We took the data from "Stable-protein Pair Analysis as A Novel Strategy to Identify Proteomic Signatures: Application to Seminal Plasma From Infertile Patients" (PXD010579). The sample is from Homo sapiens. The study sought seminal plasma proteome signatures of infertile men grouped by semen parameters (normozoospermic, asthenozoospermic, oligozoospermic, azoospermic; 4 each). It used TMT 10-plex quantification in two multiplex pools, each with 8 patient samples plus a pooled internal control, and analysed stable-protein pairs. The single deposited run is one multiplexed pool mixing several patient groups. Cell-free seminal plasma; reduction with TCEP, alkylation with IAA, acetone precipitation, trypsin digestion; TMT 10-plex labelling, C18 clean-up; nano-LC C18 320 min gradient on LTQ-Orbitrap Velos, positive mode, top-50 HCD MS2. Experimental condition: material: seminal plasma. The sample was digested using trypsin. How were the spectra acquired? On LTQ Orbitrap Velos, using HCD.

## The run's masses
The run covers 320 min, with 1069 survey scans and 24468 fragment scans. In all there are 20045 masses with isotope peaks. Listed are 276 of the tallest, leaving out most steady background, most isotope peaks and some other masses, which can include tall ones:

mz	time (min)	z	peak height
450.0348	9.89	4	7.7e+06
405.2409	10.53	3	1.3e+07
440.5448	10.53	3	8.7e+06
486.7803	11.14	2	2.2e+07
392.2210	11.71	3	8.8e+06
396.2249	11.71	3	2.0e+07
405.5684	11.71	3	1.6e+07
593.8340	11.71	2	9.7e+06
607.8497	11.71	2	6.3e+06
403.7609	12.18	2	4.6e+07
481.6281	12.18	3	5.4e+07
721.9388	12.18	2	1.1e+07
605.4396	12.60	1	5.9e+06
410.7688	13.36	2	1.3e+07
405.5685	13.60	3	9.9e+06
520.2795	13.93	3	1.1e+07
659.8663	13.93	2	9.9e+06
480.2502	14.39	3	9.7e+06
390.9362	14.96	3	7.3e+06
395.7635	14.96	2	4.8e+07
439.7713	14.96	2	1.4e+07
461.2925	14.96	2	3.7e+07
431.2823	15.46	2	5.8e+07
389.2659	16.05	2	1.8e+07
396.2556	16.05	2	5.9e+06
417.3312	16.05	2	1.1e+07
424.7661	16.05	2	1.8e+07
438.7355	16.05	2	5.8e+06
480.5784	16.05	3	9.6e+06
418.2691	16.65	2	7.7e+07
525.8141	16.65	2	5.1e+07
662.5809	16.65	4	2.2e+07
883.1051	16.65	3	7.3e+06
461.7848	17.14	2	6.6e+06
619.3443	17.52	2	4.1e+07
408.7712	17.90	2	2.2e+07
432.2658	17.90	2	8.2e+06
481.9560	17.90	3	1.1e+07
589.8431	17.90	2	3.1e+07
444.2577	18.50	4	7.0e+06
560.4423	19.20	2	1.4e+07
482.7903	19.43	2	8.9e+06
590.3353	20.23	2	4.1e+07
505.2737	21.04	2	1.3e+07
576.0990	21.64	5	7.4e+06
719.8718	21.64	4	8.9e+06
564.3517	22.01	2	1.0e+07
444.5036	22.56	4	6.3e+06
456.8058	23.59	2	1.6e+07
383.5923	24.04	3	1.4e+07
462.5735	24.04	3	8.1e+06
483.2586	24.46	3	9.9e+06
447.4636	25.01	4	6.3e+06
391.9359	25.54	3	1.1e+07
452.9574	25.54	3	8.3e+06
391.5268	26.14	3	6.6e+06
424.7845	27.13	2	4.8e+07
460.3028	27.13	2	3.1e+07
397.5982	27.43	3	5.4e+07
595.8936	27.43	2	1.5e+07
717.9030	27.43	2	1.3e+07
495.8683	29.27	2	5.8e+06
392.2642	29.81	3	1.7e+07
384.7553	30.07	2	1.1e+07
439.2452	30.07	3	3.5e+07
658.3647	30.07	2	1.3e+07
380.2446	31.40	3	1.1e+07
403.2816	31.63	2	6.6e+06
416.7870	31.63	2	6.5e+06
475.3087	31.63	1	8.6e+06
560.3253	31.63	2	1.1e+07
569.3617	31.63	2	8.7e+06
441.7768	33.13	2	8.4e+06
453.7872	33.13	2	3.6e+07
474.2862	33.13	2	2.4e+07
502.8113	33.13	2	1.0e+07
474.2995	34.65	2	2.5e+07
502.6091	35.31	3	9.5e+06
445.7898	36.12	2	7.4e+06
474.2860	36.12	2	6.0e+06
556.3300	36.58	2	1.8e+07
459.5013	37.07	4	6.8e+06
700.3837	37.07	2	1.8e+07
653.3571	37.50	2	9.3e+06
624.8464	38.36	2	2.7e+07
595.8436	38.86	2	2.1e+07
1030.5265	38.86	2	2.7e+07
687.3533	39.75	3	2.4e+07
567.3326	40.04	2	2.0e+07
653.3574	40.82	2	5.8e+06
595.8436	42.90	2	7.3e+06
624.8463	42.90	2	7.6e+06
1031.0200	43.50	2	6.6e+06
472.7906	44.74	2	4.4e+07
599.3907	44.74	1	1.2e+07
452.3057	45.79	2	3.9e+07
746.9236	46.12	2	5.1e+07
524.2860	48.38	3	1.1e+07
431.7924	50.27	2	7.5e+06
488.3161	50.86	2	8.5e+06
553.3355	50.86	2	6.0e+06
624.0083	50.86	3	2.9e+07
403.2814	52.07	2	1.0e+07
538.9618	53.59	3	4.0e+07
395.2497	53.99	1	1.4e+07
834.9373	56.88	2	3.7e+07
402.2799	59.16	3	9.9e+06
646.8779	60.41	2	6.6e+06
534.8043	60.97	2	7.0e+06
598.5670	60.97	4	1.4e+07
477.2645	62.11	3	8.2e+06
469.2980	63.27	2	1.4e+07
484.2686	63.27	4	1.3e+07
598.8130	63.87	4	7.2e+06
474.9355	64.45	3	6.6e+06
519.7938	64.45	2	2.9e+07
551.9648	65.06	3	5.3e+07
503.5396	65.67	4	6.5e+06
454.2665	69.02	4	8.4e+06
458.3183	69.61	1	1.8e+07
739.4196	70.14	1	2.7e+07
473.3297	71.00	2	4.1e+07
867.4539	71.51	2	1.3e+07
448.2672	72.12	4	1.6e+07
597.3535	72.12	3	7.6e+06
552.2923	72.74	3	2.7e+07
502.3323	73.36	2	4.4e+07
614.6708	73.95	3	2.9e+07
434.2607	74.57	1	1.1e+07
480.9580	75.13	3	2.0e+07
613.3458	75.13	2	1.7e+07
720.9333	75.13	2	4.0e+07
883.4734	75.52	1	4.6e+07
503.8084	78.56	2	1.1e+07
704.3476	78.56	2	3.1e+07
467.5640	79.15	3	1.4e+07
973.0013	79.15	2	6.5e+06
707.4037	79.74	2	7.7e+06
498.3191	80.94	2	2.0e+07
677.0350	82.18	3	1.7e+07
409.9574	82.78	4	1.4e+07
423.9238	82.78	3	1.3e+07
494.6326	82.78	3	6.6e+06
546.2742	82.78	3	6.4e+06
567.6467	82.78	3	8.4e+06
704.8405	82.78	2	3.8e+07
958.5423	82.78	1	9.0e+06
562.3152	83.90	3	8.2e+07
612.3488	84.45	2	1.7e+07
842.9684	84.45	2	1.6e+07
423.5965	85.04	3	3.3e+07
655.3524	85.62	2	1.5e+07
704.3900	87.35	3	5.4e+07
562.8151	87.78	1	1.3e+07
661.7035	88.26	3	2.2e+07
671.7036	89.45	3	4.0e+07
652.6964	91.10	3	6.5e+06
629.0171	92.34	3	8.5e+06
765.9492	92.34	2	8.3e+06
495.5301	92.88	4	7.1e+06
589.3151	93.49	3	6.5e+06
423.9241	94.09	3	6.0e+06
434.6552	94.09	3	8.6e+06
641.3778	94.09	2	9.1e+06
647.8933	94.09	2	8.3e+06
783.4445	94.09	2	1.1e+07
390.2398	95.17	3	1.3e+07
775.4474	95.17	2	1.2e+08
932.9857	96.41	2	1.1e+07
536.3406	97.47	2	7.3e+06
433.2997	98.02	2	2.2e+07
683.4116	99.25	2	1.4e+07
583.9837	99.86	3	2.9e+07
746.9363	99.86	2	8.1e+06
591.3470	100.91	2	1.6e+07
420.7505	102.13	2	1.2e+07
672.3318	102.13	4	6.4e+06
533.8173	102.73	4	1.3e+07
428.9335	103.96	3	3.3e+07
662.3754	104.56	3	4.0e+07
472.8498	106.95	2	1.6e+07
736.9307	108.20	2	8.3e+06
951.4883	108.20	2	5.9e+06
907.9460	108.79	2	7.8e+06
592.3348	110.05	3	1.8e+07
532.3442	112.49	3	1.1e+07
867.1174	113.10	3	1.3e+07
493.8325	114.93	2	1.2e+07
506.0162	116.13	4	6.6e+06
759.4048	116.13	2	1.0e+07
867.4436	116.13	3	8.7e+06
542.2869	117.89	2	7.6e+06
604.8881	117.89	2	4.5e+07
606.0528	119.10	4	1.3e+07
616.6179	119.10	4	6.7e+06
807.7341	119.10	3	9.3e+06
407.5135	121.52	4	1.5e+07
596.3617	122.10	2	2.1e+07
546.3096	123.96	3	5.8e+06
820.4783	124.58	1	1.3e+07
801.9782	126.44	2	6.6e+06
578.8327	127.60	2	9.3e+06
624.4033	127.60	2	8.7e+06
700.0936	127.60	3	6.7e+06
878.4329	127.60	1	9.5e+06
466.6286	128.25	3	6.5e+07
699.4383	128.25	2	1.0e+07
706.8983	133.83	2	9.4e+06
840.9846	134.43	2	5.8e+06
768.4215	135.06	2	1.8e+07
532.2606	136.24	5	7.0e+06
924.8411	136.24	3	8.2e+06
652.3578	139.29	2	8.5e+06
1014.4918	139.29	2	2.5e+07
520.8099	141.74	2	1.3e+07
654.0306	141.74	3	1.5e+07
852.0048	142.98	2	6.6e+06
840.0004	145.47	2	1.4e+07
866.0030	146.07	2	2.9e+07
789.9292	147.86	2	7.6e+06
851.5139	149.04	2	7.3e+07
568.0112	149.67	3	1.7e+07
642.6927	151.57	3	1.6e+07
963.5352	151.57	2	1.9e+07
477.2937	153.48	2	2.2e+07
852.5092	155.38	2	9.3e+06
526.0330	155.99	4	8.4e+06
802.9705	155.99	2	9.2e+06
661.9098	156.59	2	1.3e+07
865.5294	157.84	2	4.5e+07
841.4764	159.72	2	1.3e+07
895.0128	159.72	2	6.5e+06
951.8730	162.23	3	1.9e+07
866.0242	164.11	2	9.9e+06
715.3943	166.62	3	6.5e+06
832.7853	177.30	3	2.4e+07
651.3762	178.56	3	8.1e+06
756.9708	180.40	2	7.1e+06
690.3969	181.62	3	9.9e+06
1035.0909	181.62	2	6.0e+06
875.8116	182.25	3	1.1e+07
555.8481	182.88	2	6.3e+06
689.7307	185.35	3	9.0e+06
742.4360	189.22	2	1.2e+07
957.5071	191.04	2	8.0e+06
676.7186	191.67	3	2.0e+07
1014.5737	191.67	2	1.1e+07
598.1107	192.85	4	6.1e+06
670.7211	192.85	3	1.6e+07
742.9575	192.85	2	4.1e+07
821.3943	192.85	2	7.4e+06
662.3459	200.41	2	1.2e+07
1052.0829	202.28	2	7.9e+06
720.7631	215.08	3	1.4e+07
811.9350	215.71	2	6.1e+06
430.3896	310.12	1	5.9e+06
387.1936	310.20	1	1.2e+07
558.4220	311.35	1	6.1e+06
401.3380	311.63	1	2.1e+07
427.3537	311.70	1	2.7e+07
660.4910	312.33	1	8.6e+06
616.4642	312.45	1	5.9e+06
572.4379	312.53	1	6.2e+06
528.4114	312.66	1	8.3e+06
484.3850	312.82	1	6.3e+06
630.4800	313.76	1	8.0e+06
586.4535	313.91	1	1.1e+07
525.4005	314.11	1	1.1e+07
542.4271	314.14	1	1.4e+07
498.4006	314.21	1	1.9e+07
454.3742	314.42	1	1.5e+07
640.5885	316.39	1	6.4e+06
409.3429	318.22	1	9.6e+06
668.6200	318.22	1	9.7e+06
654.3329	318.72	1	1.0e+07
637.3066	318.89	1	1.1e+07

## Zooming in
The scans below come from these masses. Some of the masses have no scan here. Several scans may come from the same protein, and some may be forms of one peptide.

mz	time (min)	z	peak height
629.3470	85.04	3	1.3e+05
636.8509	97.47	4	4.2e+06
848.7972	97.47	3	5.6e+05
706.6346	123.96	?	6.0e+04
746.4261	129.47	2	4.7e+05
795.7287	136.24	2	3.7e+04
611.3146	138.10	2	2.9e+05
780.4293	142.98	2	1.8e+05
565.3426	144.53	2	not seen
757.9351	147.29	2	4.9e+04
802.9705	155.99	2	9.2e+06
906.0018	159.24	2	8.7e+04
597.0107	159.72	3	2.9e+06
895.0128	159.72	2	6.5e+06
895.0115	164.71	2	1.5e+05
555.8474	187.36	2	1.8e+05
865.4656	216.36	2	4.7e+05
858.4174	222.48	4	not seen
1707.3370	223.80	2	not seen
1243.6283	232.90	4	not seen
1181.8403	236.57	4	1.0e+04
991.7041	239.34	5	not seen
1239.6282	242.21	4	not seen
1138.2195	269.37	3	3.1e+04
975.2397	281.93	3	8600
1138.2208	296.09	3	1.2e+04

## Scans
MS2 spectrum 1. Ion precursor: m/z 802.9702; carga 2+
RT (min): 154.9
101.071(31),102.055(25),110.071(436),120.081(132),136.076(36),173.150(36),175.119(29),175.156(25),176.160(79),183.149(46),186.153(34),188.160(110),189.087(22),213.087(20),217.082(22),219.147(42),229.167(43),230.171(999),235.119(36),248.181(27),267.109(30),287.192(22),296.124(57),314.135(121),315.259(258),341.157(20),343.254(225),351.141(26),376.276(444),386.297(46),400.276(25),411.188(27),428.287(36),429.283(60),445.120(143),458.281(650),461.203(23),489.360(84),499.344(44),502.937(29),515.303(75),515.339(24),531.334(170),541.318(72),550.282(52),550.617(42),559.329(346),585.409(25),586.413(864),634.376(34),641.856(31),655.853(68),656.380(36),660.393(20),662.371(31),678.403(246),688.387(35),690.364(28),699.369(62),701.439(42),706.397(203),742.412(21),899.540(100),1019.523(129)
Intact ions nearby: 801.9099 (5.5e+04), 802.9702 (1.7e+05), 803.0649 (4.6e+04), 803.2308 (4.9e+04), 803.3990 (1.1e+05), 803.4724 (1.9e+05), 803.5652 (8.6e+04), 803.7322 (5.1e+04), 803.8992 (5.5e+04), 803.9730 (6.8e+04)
Assignment: (+229.16)-IDTFPTDPIK(+229.16)
Confidence: 99%
Runners-up: nothing close
From: Prostatic acid phosphatase (ACP3, P15309)
Fragment annotation: 376.276 [y(1)], 489.360 [y(2)], 586.413 [y(3)], 701.439 [y(4)], 899.540 [y(6)], 343.254 [b(1)], 458.281 [b(2)], 559.329 [b(3)], 706.397 [b(4)], 1019.523 [b(7)], 541.318 [b(3)-H2O], 688.387 [b(4)-H2O], 315.259 [a(1)], 531.334 [a(3)], 678.403 [a(4)], 189.087 [int. DT-CO], 213.087 [int. DP], 217.082 [int. DT], 296.124 [int. PTD-H2O], 314.135 [int. PTD], 411.188 [int. PTDP], 461.203 [int. DTFP], 120.081 [imm F], 230.171 [tag ion]

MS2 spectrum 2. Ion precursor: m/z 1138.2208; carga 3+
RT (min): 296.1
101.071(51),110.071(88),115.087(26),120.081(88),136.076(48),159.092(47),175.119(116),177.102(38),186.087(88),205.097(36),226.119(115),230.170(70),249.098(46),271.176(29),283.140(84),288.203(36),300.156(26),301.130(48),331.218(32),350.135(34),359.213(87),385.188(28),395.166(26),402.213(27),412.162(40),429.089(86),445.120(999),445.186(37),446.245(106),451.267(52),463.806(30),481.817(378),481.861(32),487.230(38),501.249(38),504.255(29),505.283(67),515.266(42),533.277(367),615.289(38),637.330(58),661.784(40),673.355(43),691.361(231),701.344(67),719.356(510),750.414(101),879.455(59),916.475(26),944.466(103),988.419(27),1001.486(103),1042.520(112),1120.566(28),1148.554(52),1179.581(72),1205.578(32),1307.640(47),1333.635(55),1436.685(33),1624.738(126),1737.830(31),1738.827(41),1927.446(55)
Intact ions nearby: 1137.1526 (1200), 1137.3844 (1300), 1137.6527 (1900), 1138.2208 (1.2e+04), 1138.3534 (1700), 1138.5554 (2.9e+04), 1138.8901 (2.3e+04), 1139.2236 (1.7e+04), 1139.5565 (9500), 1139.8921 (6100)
Assignment: (+229.16)-ESSWPQGFGQLTQLGMEQHYELGEYIR
Confidence: 99%
Runners-up: nothing close
From: Prostatic acid phosphatase (ACP3, P15309)
Fragment annotation: 175.119 [y(1)], 288.203 [y(2)], 451.267 [y(3)], 637.330 [y(5)], 750.414 [y(6)], 879.455 [y(7)], 1042.520 [y(8)], 1179.581 [y(9)], 1307.640 [y(10)], 1436.685 [y(11)], 1624.738 [y(13)], 1737.830 [y(14)], 359.213 [b(1)], 446.245 [b(2)], 533.277 [b(3)], 719.356 [b(4)], 944.466 [b(6)], 1001.486 [b(7)], 1148.554 [b(8)], 1205.578 [b(9)], 1333.635 [b(10)], 271.176 [y(2)-NH3], 515.266 [b(3)-H2O], 701.344 [b(4)-H2O], 331.218 [a(1)], 505.283 [a(3)], 691.361 [a(4)], 916.475 [a(6)], 1120.566 [a(8)], 177.102 [int. GF-CO], 186.087 [int. QG], 205.097 [int. GF], 226.119 [int. PQ], 283.140 [int. PQG], 300.156 [int. ELG], 301.130 [int. HY], 350.135 [int. GEY], 395.166 [int. EQH], 487.230 [int. PQGFG], 615.289 [int. PQGFGQ], 101.071 [imm Q], 110.071 [imm H], 120.081 [imm F], 136.076 [imm Y], 159.092 [imm W], 230.170 [tag ion], 1738.827 [y(14) 13C]

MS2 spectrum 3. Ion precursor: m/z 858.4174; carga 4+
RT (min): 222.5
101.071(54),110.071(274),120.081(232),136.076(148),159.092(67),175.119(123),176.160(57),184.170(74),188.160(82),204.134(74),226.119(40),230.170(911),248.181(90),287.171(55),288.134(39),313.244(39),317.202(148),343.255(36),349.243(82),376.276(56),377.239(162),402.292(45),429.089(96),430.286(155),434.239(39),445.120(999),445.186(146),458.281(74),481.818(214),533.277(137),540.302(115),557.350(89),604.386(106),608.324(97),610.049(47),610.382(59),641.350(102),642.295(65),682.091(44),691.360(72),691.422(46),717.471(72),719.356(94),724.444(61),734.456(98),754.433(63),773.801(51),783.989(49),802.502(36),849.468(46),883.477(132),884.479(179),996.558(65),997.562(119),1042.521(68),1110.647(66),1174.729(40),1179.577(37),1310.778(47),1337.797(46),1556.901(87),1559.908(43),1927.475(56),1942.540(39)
Assignment: (+229.16)-ESSWPQGFGQLTQLGM(+15.99)EQHYELGEYIR isolated at M+2
Confidence: 55%
Runners-up: nothing close
From: Prostatic acid phosphatase (ACP3, P15309), if the peptide is right
Fragment annotation: 175.119 [y(1)], 1042.521 [y(8)], 1179.577 [y(9)], 533.277 [b(3)], 719.356 [b(4)], 434.239 [y(3)-NH3], 691.360 [a(4)], 101.071 [imm Q], 110.071 [imm H], 120.081 [imm F], 136.076 [imm Y], 159.092 [imm W], 230.170 [tag ion]

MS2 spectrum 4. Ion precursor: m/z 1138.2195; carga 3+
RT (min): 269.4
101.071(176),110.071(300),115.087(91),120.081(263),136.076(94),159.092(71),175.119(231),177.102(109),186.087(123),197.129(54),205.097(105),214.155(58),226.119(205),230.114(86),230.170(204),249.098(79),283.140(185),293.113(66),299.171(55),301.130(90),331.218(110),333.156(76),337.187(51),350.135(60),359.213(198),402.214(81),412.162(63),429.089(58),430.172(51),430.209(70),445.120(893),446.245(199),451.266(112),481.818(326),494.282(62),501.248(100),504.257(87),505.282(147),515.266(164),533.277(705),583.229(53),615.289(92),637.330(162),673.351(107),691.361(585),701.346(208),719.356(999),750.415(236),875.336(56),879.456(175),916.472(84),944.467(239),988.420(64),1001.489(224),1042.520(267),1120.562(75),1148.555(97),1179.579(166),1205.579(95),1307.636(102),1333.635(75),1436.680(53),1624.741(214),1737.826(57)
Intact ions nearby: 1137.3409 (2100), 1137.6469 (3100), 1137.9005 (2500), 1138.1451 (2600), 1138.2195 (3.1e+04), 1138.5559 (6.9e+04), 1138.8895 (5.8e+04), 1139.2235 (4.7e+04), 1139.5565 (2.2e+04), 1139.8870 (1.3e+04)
The same precursor as scan 2, but 27 min earlier. The peaks in common include scan 2's y(6), y(7), y(8), y(9), y(10), y(11), y(13) and y(14).
Assignment: (+229.16)-ESSWPQGFGQLTQLGMEQHYELGEYIR
Confidence: 99%
Runners-up: nothing close
From: Prostatic acid phosphatase (ACP3, P15309)
Fragment annotation: 175.119 [y(1)], 451.266 [y(3)], 637.330 [y(5)], 750.415 [y(6)], 879.456 [y(7)], 1042.520 [y(8)], 1179.579 [y(9)], 1307.636 [y(10)], 1436.680 [y(11)], 1624.741 [y(13)], 1737.826 [y(14)], 359.213 [b(1)], 446.245 [b(2)], 533.277 [b(3)], 719.356 [b(4)], 944.467 [b(6)], 1001.489 [b(7)], 1148.555 [b(8)], 1205.579 [b(9)], 1333.635 [b(10)], 515.266 [b(3)-H2O], 701.346 [b(4)-H2O], 331.218 [a(1)], 505.282 [a(3)], 691.361 [a(4)], 916.472 [a(6)], 1120.562 [a(8)], 177.102 [int. GF-CO], 186.087 [int. QG], 205.097 [int. GF], 226.119 [int. PQ], 230.114 [int. TQ], 283.140 [int. PQG], 293.113 [int. YE], 299.171 [int. GQL], 301.130 [int. HY], 333.156 [int. QGF], 350.135 [int. GEY], 412.162 [int. HYE-H2O], 430.172 [int. HYE], 430.209 [int. PQGF], 615.289 [int. PQGFGQ], 101.071 [imm Q], 110.071 [imm H], 120.081 [imm F], 136.076 [imm Y], 159.092 [imm W], 230.170 [tag ion]

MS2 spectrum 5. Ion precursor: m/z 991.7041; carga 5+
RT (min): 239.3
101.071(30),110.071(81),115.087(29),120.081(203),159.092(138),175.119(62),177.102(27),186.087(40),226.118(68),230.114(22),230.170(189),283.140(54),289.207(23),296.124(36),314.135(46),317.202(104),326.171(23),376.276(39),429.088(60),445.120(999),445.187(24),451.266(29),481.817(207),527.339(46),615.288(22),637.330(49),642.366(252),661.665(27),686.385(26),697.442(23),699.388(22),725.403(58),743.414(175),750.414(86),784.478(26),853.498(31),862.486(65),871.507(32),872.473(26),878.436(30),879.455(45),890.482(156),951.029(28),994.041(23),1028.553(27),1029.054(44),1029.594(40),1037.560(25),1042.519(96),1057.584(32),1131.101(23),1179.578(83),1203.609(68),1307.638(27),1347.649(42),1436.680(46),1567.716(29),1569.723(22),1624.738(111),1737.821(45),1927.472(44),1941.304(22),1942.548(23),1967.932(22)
Assignment: (+229.16)-SPIDTFPTDPIK(+229.16)ESSWPQGFGQLTQLGMEQHYELGEYIR isolated at M+1
Confidence: 98%
Runners-up: nothing close
From: Prostatic acid phosphatase (ACP3, P15309)
Fragment annotation: 175.119 [y(1)], 451.266 [y(3)], 637.330 [y(5)], 750.414 [y(6)], 879.455 [y(7)], 1042.519 [y(8)], 1179.578 [y(9)], 1307.638 [y(10)], 1436.680 [y(11)], 1567.716 [y(12)], 1624.738 [y(13)], 1737.821 [y(14)], 1347.649 [y(23)++], 317.202 [b(1)], 527.339 [b(3)], 642.366 [b(4)], 743.414 [b(5)], 890.482 [b(6)], 1203.609 [b(9)], 994.041 [b(14)++], 1037.560 [b(15)++], 725.403 [b(5)-H2O], 872.473 [b(6)-H2O], 1028.553 [b(15)-H2O++], 1029.054 [b(15)-NH3++], 289.207 [a(1)], 862.486 [a(6)], 186.087 [int. QG], 226.118 [int. PQ], 230.114 [int. TQ], 283.140 [int. PQG], 296.124 [int. PTD-H2O], 314.135 [int. PTD], 326.171 [int. PID], 615.288 [int. PQGFGQ], 697.442 [int. PIK(+229.16)E], 784.478 [int. PIK(+229.16)ES], 871.507 [int. PIK(+229.16)ESS], 101.071 [imm Q], 110.071 [imm H], 120.081 [imm F], 159.092 [imm W], 230.170 [tag ion]

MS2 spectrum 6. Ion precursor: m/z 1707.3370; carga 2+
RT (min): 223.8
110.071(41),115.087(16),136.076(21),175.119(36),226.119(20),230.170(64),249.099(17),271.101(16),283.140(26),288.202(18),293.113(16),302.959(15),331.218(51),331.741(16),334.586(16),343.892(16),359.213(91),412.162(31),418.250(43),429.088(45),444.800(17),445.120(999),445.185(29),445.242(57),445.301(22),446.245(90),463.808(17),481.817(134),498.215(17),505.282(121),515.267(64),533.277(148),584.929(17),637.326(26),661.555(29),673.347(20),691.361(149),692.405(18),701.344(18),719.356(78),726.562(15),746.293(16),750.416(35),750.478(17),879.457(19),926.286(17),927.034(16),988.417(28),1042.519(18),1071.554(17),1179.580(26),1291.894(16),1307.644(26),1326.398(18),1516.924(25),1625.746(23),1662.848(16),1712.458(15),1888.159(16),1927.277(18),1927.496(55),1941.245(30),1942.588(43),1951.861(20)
Assignment: (+229.16)-ESSWPQGFGQLTQLGMEQHYELGEYIR isolated at M+1
Confidence: 90%
Runners-up: nothing close
From: Prostatic acid phosphatase (ACP3, P15309)
Fragment annotation: 175.119 [y(1)], 288.202 [y(2)], 637.326 [y(5)], 750.416 [y(6)], 879.457 [y(7)], 1042.519 [y(8)], 1179.580 [y(9)], 1307.644 [y(10)], 359.213 [b(1)], 446.245 [b(2)], 533.277 [b(3)], 719.356 [b(4)], 515.267 [b(3)-H2O], 701.344 [b(4)-H2O], 331.218 [a(1)], 418.250 [a(2)], 505.282 [a(3)], 691.361 [a(4)], 283.140 [int. PQG], 110.071 [imm H], 136.076 [imm Y], 230.170 [tag ion]

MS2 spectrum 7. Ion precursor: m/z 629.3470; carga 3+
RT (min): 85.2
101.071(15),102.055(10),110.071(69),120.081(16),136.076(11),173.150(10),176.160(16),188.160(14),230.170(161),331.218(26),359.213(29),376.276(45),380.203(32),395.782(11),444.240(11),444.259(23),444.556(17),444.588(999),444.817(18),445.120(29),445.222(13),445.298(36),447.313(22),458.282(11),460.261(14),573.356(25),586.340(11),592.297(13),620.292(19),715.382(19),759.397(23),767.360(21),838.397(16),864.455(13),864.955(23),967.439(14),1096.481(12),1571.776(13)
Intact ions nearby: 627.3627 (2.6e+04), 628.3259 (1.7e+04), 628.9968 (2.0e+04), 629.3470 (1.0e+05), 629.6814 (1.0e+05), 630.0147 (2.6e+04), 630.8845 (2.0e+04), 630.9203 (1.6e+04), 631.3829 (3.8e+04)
Assignment: (+229.16)-ETC(+57.02)FAEEGK(+229.16)K(+229.16)
Confidence: 90%
Runners-up: nothing close
From: Albumin (ALB, P02768)
Fragment annotation: 376.276 [y(1)], 395.782 [y(3)++], 359.213 [b(1)], 460.261 [b(2)], 620.292 [b(3)], 767.360 [b(4)], 838.397 [b(5)], 967.439 [b(6)], 1096.481 [b(7)], 331.218 [a(1)], 592.297 [a(3)], 102.055 [imm E], 120.081 [imm F], 230.170 [tag ion]

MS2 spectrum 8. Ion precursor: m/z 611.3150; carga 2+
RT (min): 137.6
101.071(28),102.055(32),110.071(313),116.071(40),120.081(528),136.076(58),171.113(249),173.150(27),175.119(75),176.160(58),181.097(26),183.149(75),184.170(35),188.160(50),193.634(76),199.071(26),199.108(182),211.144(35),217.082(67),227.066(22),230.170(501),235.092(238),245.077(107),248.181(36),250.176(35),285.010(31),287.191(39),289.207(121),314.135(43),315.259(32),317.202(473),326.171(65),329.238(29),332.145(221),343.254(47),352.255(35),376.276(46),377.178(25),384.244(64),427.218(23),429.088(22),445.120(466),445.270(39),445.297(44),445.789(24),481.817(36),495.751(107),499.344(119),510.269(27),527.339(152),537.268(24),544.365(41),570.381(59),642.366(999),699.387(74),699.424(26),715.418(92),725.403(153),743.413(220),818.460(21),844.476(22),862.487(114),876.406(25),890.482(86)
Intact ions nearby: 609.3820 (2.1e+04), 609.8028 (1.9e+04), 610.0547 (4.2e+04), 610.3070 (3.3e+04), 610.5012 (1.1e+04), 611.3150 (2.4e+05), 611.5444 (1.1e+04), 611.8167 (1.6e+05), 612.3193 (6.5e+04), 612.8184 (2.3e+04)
Assignment: (+229.16)-SPIDTFPTD
Confidence: 99%
Runners-up: nothing close
From: Prostatic acid phosphatase (ACP3, P15309)
Fragment annotation: 235.092 [y(2)], 332.145 [y(3)], 317.202 [b(1)], 527.339 [b(3)], 642.366 [b(4)], 743.413 [b(5)], 890.482 [b(6)], 217.082 [y(2)-H2O], 314.135 [y(3)-H2O], 725.403 [b(5)-H2O], 289.207 [a(1)], 499.344 [a(3)], 715.418 [a(5)], 862.487 [a(6)], 171.113 [int. PT-CO], 181.097 [int. PT-H2O], 183.149 [int. PI-CO], 199.108 [int. PT], 211.144 [int. PI], 326.171 [int. PID], 427.218 [int. PIDT], 120.081 [imm F], 230.170 [tag ion]

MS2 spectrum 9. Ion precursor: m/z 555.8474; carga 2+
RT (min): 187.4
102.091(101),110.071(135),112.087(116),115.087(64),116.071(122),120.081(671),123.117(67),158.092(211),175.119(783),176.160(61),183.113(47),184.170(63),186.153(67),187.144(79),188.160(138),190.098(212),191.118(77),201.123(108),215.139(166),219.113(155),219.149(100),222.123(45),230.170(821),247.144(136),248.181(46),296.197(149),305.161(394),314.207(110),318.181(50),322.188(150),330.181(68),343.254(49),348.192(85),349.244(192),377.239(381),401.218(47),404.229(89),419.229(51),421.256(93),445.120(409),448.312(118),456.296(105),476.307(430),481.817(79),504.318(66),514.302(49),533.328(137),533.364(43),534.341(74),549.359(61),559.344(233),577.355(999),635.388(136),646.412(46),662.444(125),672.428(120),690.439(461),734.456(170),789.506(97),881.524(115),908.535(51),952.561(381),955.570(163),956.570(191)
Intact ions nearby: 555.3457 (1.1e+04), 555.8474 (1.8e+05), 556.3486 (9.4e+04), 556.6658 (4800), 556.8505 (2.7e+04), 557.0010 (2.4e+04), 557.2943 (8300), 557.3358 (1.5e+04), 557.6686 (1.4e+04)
Assignment: (+229.16)-FVTLVFR
Confidence: 98%
Runners-up: nothing close
From: Prostatic acid phosphatase (ACP3, P15309)
Fragment annotation: 175.119 [y(1)], 322.188 [y(2)], 421.256 [y(3)], 534.341 [y(4)], 635.388 [y(5)], 734.456 [y(6)], 377.239 [b(1)], 476.307 [b(2)], 577.355 [b(3)], 690.439 [b(4)], 789.506 [b(5)], 158.092 [y(1)-NH3], 305.161 [y(2)-NH3], 404.229 [y(3)-NH3], 559.344 [b(3)-H2O], 672.428 [b(4)-H2O], 349.244 [a(1)], 448.312 [a(2)], 549.359 [a(3)], 662.444 [a(4)], 183.113 [int. VT-H2O], 187.144 [int. TL-CO], 201.123 [int. VT], 215.139 [int. TL], 219.149 [int. VF-CO], 247.144 [int. VF], 296.197 [int. VTL-H2O], 314.207 [int. VTL], 112.087 [imm R-NH3], 120.081 [imm F], 230.170 [tag ion]

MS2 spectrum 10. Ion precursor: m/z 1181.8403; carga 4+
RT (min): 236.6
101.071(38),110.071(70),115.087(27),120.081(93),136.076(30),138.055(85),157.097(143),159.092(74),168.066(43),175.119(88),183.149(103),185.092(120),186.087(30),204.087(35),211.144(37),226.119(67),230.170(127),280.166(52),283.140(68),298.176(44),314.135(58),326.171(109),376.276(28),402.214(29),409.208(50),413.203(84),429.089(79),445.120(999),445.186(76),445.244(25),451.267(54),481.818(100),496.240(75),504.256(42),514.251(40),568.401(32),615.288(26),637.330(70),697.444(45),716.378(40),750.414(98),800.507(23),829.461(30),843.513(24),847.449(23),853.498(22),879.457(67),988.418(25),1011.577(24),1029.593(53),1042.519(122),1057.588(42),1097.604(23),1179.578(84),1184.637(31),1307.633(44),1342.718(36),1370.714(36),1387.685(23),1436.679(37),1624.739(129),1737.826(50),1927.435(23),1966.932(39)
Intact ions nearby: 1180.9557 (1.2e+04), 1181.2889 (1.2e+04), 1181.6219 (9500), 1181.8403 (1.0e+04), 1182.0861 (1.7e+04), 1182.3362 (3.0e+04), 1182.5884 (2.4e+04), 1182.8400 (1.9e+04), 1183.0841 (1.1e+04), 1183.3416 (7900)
Against scan 2, this peptide measures about 1311.69 Da heavier. Recurring here: scan 2's y(6), y(7), y(8), y(9), y(10), y(11), y(13) and y(14).
Assignment: SPIDTFPTDPIK(+229.16)ESSWPQGFGQLTQLGMEQHYELGEYIR
Confidence: 90%
Runners-up: nothing close
From: Prostatic acid phosphatase (ACP3, P15309)
Fragment annotation: 175.119 [y(1)], 451.267 [y(3)], 637.330 [y(5)], 750.414 [y(6)], 879.457 [y(7)], 1042.519 [y(8)], 1179.578 [y(9)], 1307.633 [y(10)], 1436.679 [y(11)], 1624.739 [y(13)], 1737.826 [y(14)], 1966.932 [y(16)], 185.092 [b(2)], 298.176 [b(3)], 413.203 [b(4)], 514.251 [b(5)], 280.166 [b(3)-H2O], 496.240 [b(5)-H2O], 157.097 [a(2)], 283.140 [int. PQG], 314.135 [int. PTD], 326.171 [int. PID], 568.401 [int. PIK(+229.16)], 615.288 [int. PQGFGQ], 697.444 [int. PIK(+229.16)E], 101.071 [imm Q], 110.071 [imm H], 120.081 [imm F], 136.076 [imm Y], 159.092 [imm W], 230.170 [tag ion]

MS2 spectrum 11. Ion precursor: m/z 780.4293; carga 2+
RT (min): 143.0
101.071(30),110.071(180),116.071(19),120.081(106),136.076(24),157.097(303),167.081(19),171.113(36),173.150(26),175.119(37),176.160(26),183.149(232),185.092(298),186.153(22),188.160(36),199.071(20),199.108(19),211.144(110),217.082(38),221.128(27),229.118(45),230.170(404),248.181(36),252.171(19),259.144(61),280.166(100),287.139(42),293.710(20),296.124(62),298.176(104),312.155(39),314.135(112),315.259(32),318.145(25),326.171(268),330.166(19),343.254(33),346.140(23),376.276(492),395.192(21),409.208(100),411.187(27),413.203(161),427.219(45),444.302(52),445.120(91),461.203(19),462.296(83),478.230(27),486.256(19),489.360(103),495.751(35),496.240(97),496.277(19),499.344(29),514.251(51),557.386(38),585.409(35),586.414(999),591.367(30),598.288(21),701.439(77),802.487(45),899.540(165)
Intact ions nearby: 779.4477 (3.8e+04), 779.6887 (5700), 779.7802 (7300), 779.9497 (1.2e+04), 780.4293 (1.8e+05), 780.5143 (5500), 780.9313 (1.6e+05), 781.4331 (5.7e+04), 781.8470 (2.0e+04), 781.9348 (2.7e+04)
Relative to scan 1, the neutral mass is about 45.08 Da lighter. Shared peaks include scan 1's y(1), y(2), y(3), y(4) and y(6). Shifted by that mass: scan 1's b(1) to 298.176 (b(3) here), b(2) to 413.203 (b(4) here), b(3) to 514.251 (b(5) here).
Assignment: SPIDTFPTDPIK(+229.16)
Confidence: 99%
Runners-up: nothing close
From: Prostatic acid phosphatase (ACP3, P15309)
Fragment annotation: 376.276 [y(1)], 489.360 [y(2)], 586.414 [y(3)], 701.439 [y(4)], 802.487 [y(5)], 899.540 [y(6)], 185.092 [b(2)], 298.176 [b(3)], 413.203 [b(4)], 514.251 [b(5)], 167.081 [b(2)-H2O], 280.166 [b(3)-H2O], 395.192 [b(4)-H2O], 496.240 [b(5)-H2O], 157.097 [a(2)], 486.256 [a(5)], 171.113 [int. PT-CO], 183.149 [int. PI-CO], 199.071 [int. DT-H2O], 199.108 [int. PT], 211.144 [int. PI], 217.082 [int. DT], 229.118 [int. ID], 296.124 [int. PTD-H2O], 312.155 [int. IDT-H2O], 314.135 [int. PTD], 326.171 [int. PID], 330.166 [int. IDT], 411.187 [int. PTDP], 427.219 [int. PIDT], 461.203 [int. DTFP], 120.081 [imm F], 230.170 [tag ion]

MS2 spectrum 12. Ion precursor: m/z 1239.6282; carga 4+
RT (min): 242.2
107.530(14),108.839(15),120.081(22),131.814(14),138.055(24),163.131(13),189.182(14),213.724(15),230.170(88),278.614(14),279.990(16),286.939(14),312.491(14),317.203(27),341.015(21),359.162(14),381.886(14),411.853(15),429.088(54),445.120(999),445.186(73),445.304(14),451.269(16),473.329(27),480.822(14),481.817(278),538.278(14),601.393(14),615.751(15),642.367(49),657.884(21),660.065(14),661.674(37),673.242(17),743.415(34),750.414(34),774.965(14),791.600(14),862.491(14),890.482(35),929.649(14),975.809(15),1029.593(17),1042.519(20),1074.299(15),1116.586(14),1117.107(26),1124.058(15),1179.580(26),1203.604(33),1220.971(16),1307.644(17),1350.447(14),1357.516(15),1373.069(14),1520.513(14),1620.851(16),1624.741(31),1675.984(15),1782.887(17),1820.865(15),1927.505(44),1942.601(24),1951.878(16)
Assignment: (+229.16)-SPIDTFPTDPIK(+229.16)ESSWPQGFGQLTQLGMEQHYELGEYIR isolated at M+2
Confidence: 90%
Runners-up: nothing close
From: Prostatic acid phosphatase (ACP3, P15309)
Fragment annotation: 451.269 [y(3)], 750.414 [y(6)], 1042.519 [y(8)], 1179.580 [y(9)], 1307.644 [y(10)], 1624.741 [y(13)], 317.203 [b(1)], 642.367 [b(4)], 743.415 [b(5)], 890.482 [b(6)], 1203.604 [b(9)], 1124.058 [y(19)-H2O++], 862.491 [a(6)], 120.081 [imm F], 230.170 [tag ion]

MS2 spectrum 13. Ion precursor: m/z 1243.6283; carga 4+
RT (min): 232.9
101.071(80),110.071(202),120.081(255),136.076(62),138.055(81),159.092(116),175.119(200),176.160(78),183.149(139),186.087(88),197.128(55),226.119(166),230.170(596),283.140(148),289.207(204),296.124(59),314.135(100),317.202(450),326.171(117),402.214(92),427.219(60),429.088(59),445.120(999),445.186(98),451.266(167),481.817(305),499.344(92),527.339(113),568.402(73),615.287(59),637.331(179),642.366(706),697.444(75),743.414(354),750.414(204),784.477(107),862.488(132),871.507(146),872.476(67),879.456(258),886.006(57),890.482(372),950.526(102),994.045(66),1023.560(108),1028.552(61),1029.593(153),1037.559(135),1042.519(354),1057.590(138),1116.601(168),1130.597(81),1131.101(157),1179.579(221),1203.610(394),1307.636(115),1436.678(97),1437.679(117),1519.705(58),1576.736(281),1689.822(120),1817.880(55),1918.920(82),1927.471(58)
Assignment: (+229.16)-SPIDTFPTDPIK(+229.16)ESSWPQGFGQLTQLGM(+15.99)EQHYELGEYIR isolated at M+2
Confidence: 85%
Runners-up: (+229.16)-SPIDTFPTDPIK(+229.16)ESSW(+15.99)PQGFGQLTQLGMEQHYELGEYIR isolated at M+2 - 5%
From: Prostatic acid phosphatase (ACP3, P15309)
Fragment annotation under the best match: 175.119 [y(1)], 451.266 [y(3)], 637.331 [y(5)], 750.414 [y(6)], 879.456 [y(7)], 1042.519 [y(8)], 1179.579 [y(9)], 1307.636 [y(10)], 1436.678 [y(11)], 317.202 [b(1)], 527.339 [b(3)], 642.366 [b(4)], 743.414 [b(5)], 890.482 [b(6)], 1203.610 [b(9)], 886.006 [b(12)++], 950.526 [b(13)++], 994.045 [b(14)++], 1037.559 [b(15)++], 1130.597 [b(16)++], 1576.736 [y(13)-CH4SO], 1689.822 [y(14)-CH4SO], 1817.880 [y(15)-CH4SO], 1918.920 [y(16)-CH4SO], 872.476 [b(6)-H2O], 1028.552 [b(15)-H2O++], 289.207 [a(1)], 499.344 [a(3)], 862.488 [a(6)], 186.087 [int. QG], 226.119 [int. PQ], 283.140 [int. PQG], 296.124 [int. PTD-H2O], 314.135 [int. PTD], 326.171 [int. PID], 427.219 [int. PIDT], 568.402 [int. PIK(+229.16)], 615.287 [int. PQGFGQ], 697.444 [int. PIK(+229.16)E], 784.477 [int. PIK(+229.16)ES], 871.507 [int. PIK(+229.16)ESS], 101.071 [imm Q], 110.071 [imm H], 120.081 [imm F], 136.076 [imm Y], 159.092 [imm W], 230.170 [tag ion], 1131.101 [b(16)++ 13C], 1437.679 [y(11) 13C]

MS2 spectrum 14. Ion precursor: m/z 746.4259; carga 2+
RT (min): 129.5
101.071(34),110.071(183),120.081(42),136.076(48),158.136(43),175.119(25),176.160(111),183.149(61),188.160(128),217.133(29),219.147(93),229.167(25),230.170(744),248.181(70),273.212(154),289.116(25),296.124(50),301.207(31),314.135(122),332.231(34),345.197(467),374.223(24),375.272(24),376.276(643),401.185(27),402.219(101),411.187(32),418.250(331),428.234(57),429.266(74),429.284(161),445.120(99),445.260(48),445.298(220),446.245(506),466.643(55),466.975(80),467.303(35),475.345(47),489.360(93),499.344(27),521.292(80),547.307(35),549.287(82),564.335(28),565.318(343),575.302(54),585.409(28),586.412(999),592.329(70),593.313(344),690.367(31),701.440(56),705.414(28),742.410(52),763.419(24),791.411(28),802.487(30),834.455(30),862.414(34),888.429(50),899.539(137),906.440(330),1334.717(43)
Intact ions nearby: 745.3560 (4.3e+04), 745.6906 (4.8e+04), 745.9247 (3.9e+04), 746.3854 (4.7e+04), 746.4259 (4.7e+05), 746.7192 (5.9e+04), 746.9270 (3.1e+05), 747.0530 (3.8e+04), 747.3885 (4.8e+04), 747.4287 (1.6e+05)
Compared with scan 11, the neutral mass is about 68.01 Da lighter. Recurring here: that scan's y(1), y(2), y(3), y(4), y(5) and y(6). Shifted by that mass: that scan's b(4) to 345.197 (b(1) here), b(5) to 446.245 (b(2) here).
Assignment: (+229.16)-DTFPTDPIK(+229.16)
Confidence: 99%
Runners-up: nothing close
From: Prostatic acid phosphatase (ACP3, P15309)
Fragment annotation: 376.276 [y(1)], 489.360 [y(2)], 586.412 [y(3)], 701.440 [y(4)], 802.487 [y(5)], 899.539 [y(6)], 345.197 [b(1)], 446.245 [b(2)], 593.313 [b(3)], 690.367 [b(4)], 791.411 [b(5)], 906.440 [b(6)], 428.234 [b(2)-H2O], 575.302 [b(3)-H2O], 888.429 [b(6)-H2O], 418.250 [a(2)], 565.318 [a(3)], 763.419 [a(5)], 296.124 [int. PTD-H2O], 314.135 [int. PTD], 411.187 [int. PTDP], 120.081 [imm F], 230.170 [tag ion]

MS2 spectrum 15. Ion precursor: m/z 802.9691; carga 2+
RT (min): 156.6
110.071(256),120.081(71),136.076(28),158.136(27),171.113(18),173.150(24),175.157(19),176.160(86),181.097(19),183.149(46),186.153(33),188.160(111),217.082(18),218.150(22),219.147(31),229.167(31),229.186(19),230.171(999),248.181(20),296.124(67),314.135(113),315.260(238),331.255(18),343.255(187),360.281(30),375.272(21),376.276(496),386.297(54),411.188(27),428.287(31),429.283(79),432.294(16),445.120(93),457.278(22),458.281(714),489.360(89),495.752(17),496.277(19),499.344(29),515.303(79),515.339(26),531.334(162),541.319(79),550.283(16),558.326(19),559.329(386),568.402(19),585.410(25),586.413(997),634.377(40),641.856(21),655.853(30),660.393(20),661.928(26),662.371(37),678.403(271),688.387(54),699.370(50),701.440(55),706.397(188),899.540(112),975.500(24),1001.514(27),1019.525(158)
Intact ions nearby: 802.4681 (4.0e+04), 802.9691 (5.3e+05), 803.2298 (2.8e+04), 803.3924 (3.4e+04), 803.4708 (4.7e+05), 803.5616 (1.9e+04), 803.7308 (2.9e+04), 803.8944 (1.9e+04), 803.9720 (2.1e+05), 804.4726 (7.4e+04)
The same precursor as scan 1, but 2 min later. The peaks in common include that scan's b(3), b(4), b(7), y(1), y(2), y(3), y(4) and y(6).
Assignment: (+229.16)-IDTFPTDPIK(+229.16)
Confidence: 99%
Runners-up: nothing close
From: Prostatic acid phosphatase (ACP3, P15309)
Fragment annotation: 376.276 [y(1)], 489.360 [y(2)], 586.413 [y(3)], 701.440 [y(4)], 899.540 [y(6)], 343.255 [b(1)], 458.281 [b(2)], 559.329 [b(3)], 706.397 [b(4)], 1019.525 [b(7)], 568.402 [y(3)-H2O], 541.319 [b(3)-H2O], 688.387 [b(4)-H2O], 1001.514 [b(7)-H2O], 315.260 [a(1)], 531.334 [a(3)], 678.403 [a(4)], 217.082 [int. DT], 296.124 [int. PTD-H2O], 314.135 [int. PTD], 411.188 [int. PTDP], 120.081 [imm F], 230.171 [tag ion]

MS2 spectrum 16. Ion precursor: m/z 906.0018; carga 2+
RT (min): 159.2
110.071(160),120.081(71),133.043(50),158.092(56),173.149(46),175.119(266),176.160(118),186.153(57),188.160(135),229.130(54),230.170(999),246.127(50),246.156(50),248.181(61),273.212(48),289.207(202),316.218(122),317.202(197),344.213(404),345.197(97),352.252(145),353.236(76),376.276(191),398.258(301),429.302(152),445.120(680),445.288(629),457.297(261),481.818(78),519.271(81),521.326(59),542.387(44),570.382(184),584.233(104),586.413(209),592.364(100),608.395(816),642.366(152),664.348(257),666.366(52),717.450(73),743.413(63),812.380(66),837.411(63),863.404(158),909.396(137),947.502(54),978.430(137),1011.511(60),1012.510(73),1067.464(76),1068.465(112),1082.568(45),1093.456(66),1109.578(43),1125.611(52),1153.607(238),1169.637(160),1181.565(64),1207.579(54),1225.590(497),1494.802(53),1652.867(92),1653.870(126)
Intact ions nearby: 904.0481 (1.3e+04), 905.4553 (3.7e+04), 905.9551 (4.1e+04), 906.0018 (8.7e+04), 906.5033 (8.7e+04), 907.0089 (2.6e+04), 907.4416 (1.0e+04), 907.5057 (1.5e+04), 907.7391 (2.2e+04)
Assignment: (+229.16)-SPIDTFPTDPIK(+229.16) + a sodium ion in place of a proton (+21.982 Da) (site open)
Confidence: 40%
Runners-up: nothing close
From: Prostatic acid phosphatase (ACP3, P15309), if the peptide is right
Fragment annotation: 376.276 [y(1)], 586.413 [y(3)], 1169.637 [y(8)], 1494.802 [y(11)], 317.202 [b(1)], 642.366 [b(4)], 743.413 [b(5)], 1225.590 [b(9)], 1207.579 [b(9)-H2O], 289.207 [a(1)], 120.081 [imm F], 230.170 [tag ion]

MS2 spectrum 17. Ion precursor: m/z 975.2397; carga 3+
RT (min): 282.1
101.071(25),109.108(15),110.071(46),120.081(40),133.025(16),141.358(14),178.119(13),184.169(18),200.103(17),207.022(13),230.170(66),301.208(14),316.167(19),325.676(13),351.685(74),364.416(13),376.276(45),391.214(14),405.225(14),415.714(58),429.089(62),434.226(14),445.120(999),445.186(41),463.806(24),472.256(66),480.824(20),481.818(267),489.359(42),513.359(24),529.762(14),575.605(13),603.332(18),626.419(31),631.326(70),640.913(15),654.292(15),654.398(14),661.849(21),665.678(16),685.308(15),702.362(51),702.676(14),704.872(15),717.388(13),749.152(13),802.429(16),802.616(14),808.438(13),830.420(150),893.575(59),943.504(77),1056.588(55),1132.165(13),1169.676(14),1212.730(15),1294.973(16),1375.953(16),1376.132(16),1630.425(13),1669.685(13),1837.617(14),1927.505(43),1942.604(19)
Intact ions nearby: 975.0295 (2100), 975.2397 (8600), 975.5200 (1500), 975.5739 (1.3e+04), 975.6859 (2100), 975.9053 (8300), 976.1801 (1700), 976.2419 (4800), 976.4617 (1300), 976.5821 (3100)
Assignment: (+229.16)-ADSQAQLLLSTVVGVFTAPGLHLK(+229.16)
Confidence: 99%
Runners-up: nothing close
From: Angiotensinogen (AGT, P01019)
Fragment annotation: 376.276 [y(1)], 489.359 [y(2)], 626.419 [y(3)], 893.575 [y(6)], 1212.730 [y(9)], 301.208 [b(1)], 631.326 [b(4)], 702.362 [b(5)], 830.420 [b(6)], 943.504 [b(7)], 1056.588 [b(8)], 1169.676 [b(9)], 603.332 [a(4)], 802.429 [a(6)], 405.225 [int. PGLH], 101.071 [imm Q], 110.071 [imm H], 120.081 [imm F], 230.170 [tag ion]

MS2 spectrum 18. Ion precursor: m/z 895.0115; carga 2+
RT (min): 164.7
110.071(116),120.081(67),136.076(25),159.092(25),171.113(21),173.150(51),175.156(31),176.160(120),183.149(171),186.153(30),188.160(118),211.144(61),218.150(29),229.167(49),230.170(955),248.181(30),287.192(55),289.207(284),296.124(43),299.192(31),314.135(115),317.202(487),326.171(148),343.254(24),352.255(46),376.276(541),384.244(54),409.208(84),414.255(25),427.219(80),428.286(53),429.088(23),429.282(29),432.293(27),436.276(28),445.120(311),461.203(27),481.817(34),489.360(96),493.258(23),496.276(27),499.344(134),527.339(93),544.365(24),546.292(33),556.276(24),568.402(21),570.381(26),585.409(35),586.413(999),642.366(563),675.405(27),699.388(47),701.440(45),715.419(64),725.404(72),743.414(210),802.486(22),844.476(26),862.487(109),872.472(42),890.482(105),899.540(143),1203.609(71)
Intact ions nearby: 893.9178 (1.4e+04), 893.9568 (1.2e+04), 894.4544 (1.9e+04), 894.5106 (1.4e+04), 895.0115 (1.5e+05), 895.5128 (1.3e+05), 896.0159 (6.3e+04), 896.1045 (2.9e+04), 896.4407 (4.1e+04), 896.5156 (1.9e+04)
Against scan 11, the neutral mass is about 229.16 Da heavier. Shared peaks include scan 11's y(1), y(2), y(3), y(4), y(5) and y(6). Shifted by that mass: scan 11's b(2) to 414.255, b(3) to 527.339, b(4) to 642.366, b(5) to 743.414.
Assignment: (+229.16)-SPIDTFPTDPIK(+229.16)
Confidence: 99%
Runners-up: nothing close
From: Prostatic acid phosphatase (ACP3, P15309)
Fragment annotation: 376.276 [y(1)], 489.360 [y(2)], 586.413 [y(3)], 701.440 [y(4)], 802.486 [y(5)], 899.540 [y(6)], 317.202 [b(1)], 414.255 [b(2)], 527.339 [b(3)], 642.366 [b(4)], 743.414 [b(5)], 890.482 [b(6)], 1203.609 [b(9)], 568.402 [y(3)-H2O], 725.404 [b(5)-H2O], 872.472 [b(6)-H2O], 289.207 [a(1)], 499.344 [a(3)], 715.419 [a(5)], 862.487 [a(6)], 183.149 [int. PI-CO], 211.144 [int. PI], 296.124 [int. PTD-H2O], 314.135 [int. PTD], 326.171 [int. PID], 427.219 [int. PIDT], 461.203 [int. DTFP], 120.081 [imm F], 230.170 [tag ion]

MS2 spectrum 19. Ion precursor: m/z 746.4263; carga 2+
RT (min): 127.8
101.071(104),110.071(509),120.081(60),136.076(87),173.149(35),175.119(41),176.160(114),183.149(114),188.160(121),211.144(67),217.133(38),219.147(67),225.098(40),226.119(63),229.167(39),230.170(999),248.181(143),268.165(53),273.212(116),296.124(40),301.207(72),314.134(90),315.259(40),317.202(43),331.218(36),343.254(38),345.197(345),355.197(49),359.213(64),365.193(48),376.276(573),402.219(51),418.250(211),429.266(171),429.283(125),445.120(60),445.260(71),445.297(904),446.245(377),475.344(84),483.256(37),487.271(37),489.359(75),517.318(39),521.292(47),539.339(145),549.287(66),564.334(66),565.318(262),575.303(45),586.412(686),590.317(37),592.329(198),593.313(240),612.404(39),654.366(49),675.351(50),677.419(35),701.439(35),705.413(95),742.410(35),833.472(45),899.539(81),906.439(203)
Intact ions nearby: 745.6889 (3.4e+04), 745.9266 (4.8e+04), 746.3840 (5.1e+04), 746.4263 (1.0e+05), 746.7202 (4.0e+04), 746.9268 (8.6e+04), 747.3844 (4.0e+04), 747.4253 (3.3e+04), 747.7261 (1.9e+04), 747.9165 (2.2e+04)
The same precursor as scan 14, but 2 min earlier. Shared peaks include that scan's b(2), b(3), b(6), y(1), y(2), y(3), y(4) and y(6).
Assignment: (+229.16)-DTFPTDPIK(+229.16)
Confidence: 99%
Runners-up: nothing close
From: Prostatic acid phosphatase (ACP3, P15309)
Fragment annotation: 376.276 [y(1)], 489.359 [y(2)], 586.412 [y(3)], 701.439 [y(4)], 899.539 [y(6)], 345.197 [b(1)], 446.245 [b(2)], 593.313 [b(3)], 906.439 [b(6)], 575.303 [b(3)-H2O], 317.202 [a(1)], 418.250 [a(2)], 565.318 [a(3)], 296.124 [int. PTD-H2O], 314.134 [int. PTD], 120.081 [imm F], 230.170 [tag ion]

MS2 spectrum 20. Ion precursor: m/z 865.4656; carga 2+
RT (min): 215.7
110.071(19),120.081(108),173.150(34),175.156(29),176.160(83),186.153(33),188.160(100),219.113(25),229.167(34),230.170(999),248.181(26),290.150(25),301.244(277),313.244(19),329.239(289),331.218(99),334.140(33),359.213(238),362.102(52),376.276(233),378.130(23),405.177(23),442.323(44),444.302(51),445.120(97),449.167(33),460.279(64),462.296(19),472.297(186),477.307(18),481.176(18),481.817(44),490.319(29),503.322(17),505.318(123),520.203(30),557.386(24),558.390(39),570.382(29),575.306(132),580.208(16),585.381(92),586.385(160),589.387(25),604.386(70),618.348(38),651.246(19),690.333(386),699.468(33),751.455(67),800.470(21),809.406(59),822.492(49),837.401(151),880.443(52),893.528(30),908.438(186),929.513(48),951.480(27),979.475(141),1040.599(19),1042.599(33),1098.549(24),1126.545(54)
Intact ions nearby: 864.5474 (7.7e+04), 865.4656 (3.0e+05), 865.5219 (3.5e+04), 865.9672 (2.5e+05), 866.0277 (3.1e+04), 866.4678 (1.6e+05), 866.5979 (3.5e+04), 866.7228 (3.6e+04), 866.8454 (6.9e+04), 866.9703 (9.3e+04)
Assignment: (+229.16)-VMDDFAAFVEK(+229.16)
Confidence: 99%
Runners-up: nothing close
From: Albumin (ALB, P02768)
Fragment annotation: 376.276 [y(1)], 505.318 [y(2)], 604.386 [y(3)], 751.455 [y(4)], 822.492 [y(5)], 893.528 [y(6)], 1040.599 [y(7)], 329.239 [b(1)], 460.279 [b(2)], 575.306 [b(3)], 690.333 [b(4)], 837.401 [b(5)], 908.438 [b(6)], 979.475 [b(7)], 1126.545 [b(8)], 301.244 [a(1)], 809.406 [a(5)], 880.443 [a(6)], 951.480 [a(7)], 1098.549 [a(8)], 219.113 [int. FA], 290.150 [int. FAA], 334.140 [int. DFA], 362.102 [int. MDD], 378.130 [int. DDF], 405.177 [int. DFAA], 449.167 [int. DDFA], 120.081 [imm F], 230.170 [tag ion]

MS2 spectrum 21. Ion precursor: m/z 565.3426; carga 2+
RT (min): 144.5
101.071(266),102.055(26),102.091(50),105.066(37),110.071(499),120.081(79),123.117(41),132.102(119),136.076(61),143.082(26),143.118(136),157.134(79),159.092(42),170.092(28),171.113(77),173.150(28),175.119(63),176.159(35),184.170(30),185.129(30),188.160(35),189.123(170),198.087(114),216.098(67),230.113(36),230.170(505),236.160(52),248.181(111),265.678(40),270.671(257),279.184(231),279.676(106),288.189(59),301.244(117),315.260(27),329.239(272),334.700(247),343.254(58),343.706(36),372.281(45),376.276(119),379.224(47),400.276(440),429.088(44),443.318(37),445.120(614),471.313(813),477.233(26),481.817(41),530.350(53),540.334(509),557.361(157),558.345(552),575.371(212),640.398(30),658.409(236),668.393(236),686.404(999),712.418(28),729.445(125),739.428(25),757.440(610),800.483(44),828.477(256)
Assignment: (+229.16)-VAASQAALGL
Confidence: 99%
Runners-up: nothing close
From: Albumin (ALB, P02768)
Fragment annotation: 132.102 [y(1)], 189.123 [y(2)], 329.239 [b(1)], 400.276 [b(2)], 471.313 [b(3)], 558.345 [b(4)], 686.404 [b(5)], 757.440 [b(6)], 828.477 [b(7)], 171.113 [y(2)-H2O], 540.334 [b(4)-H2O], 668.393 [b(5)-H2O], 739.428 [b(6)-H2O], 301.244 [a(1)], 372.281 [a(2)], 443.318 [a(3)], 530.350 [a(4)], 658.409 [a(5)], 729.445 [a(6)], 800.483 [a(7)], 143.082 [int. AA], 157.134 [int. AL-CO], 185.129 [int. AL], 198.087 [int. SQ-H2O], 216.098 [int. SQ], 230.113 [int. AAS], 101.071 [imm Q], 230.170 [tag ion]

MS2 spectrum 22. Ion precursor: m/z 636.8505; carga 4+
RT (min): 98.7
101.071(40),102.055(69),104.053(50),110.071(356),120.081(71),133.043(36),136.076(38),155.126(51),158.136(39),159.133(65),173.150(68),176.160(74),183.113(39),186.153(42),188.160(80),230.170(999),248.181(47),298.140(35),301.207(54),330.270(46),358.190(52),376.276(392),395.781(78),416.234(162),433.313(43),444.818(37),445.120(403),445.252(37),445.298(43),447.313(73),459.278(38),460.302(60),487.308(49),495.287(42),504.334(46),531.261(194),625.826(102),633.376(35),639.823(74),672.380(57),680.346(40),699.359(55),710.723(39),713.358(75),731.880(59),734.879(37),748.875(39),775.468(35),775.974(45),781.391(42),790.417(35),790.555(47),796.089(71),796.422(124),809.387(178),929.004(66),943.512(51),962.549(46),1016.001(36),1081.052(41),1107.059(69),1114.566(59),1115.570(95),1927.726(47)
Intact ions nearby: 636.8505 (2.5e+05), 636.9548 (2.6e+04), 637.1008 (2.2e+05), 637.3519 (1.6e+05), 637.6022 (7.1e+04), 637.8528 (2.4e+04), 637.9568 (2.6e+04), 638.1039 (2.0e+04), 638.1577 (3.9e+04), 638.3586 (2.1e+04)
Assignment: (+229.16)-ADDK(+229.16)ETC(+57.02)FAEEGK(+229.16)K(+229.16)
Confidence: 99%
Runners-up: nothing close
From: Albumin (ALB, P02768)
Fragment annotation: 376.276 [y(1)], 790.555 [y(3)], 395.781 [y(3)++], 460.302 [y(4)++], 301.207 [b(1)], 416.234 [b(2)], 531.261 [b(3)], 639.823 [b(7)++], 713.358 [b(8)++], 748.875 [b(9)++], 102.055 [imm E], 120.081 [imm F], 133.043 [imm C(cam)], 230.170 [tag ion]

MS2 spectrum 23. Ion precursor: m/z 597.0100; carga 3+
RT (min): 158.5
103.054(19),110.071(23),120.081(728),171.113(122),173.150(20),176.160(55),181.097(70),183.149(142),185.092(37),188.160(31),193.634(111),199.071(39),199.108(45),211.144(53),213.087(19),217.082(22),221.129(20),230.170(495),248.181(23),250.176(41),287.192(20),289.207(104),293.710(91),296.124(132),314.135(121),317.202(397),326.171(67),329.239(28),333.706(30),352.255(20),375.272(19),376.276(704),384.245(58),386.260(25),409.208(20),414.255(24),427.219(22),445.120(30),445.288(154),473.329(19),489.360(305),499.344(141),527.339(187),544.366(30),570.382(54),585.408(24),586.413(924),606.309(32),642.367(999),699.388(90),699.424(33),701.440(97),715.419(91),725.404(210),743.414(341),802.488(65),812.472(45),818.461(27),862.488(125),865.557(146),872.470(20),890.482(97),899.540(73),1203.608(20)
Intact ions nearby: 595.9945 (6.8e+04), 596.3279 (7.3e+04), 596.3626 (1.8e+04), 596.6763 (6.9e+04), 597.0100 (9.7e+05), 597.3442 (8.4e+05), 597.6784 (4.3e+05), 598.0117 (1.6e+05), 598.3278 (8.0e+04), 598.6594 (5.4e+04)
Same neutral mass as scan 18, in a different charge state, but 6 min earlier. Recurring here: that scan's b(6), b(9), y(1), y(2), y(3), y(4), y(5) and y(6).
Assignment: (+229.16)-SPIDTFPTDPIK(+229.16)
Confidence: 99%
Runners-up: nothing close
From: Prostatic acid phosphatase (ACP3, P15309)
Fragment annotation: 376.276 [y(1)], 489.360 [y(2)], 586.413 [y(3)], 293.710 [y(3)++], 701.440 [y(4)], 802.488 [y(5)], 899.540 [y(6)], 317.202 [b(1)], 414.255 [b(2)], 527.339 [b(3)], 642.367 [b(4)], 743.414 [b(5)], 890.482 [b(6)], 1203.608 [b(9)], 725.404 [b(5)-H2O], 872.470 [b(6)-H2O], 289.207 [a(1)], 386.260 [a(2)], 499.344 [a(3)], 715.419 [a(5)], 862.488 [a(6)], 171.113 [int. PT-CO], 181.097 [int. PT-H2O], 183.149 [int. PI-CO], 185.092 [int. DP-CO], 199.071 [int. DT-H2O], 199.108 [int. PT], 211.144 [int. PI], 213.087 [int. DP], 217.082 [int. DT], 296.124 [int. PTD-H2O], 314.135 [int. PTD], 326.171 [int. PID], 427.219 [int. PIDT], 120.081 [imm F], 230.170 [tag ion]

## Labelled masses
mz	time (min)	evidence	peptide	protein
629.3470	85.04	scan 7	(+229.16)-ETC(+57.02)FAEEGK(+229.16)K(+229.16)	ALB
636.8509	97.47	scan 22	(+229.16)-ADDK(+229.16)ETC(+57.02)FAEEGK(+229.16)K(+229.16)	ALB
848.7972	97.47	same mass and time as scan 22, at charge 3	(+229.16)-ADDK(+229.16)ETC(+57.02)FAEEGK(+229.16)K(+229.16)	ALB
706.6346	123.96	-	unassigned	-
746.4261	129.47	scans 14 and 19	(+229.16)-DTFPTDPIK(+229.16)	ACP3
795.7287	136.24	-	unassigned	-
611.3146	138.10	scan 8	(+229.16)-SPIDTFPTD	ACP3
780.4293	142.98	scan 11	SPIDTFPTDPIK(+229.16)	ACP3
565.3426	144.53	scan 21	(+229.16)-VAASQAALGL	ALB
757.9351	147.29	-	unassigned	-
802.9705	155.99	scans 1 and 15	(+229.16)-IDTFPTDPIK(+229.16)	ACP3
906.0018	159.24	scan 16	(+229.16)-SPIDTFPTDPIK(+229.16) and a sodium ion in place of a proton (+21.982 Da), position not fixed by the fragments (only a guess)	ACP3, if the peptide is right
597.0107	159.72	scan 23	(+229.16)-SPIDTFPTDPIK(+229.16)	ACP3
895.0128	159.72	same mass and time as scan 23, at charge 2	(+229.16)-SPIDTFPTDPIK(+229.16)	ACP3
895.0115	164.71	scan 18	(+229.16)-SPIDTFPTDPIK(+229.16)	ACP3
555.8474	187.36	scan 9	(+229.16)-FVTLVFR	ACP3
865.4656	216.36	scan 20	(+229.16)-VMDDFAAFVEK(+229.16)	ALB
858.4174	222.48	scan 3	(+229.16)-ESSWPQGFGQLTQLGM(+15.99)EQHYELGEYIR isolated at M+2 (uncertain)	ACP3, if the peptide is right
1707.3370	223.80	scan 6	(+229.16)-ESSWPQGFGQLTQLGMEQHYELGEYIR isolated at M+1	ACP3
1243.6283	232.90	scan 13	(+229.16)-SPIDTFPTDPIK(+229.16)ESSWPQGFGQLTQLGM(+15.99)EQHYELGEYIR isolated at M+2 (site uncertain)	ACP3
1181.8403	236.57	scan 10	SPIDTFPTDPIK(+229.16)ESSWPQGFGQLTQLGMEQHYELGEYIR	ACP3
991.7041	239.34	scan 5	(+229.16)-SPIDTFPTDPIK(+229.16)ESSWPQGFGQLTQLGMEQHYELGEYIR isolated at M+1	ACP3
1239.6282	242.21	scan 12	(+229.16)-SPIDTFPTDPIK(+229.16)ESSWPQGFGQLTQLGMEQHYELGEYIR isolated at M+2	ACP3
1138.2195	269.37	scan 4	(+229.16)-ESSWPQGFGQLTQLGMEQHYELGEYIR	ACP3
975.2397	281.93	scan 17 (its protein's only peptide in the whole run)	(+229.16)-ADSQAQLLLSTVVGVFTAPGLHLK(+229.16)	AGT (rests on one peptide)
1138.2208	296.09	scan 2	(+229.16)-ESSWPQGFGQLTQLGMEQHYELGEYIR	ACP3

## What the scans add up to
- Scans 1, 2, 4, 5, 6, 8, 9, 10, 11, 12, 13, 14, 15, 18, 19 and 23: 7 peptides of Prostatic acid phosphatase (ACP3, P15309). These scans cover residues 37-43 and 48-86 of its 386 residues. Scans 3 and 16 may belong here too.
- Scans 7, 20, 21 and 22: 4 peptides of Albumin (ALB, P02768). These scans cover residues 571-581, 585-598 and 600-609 of its 609 residues.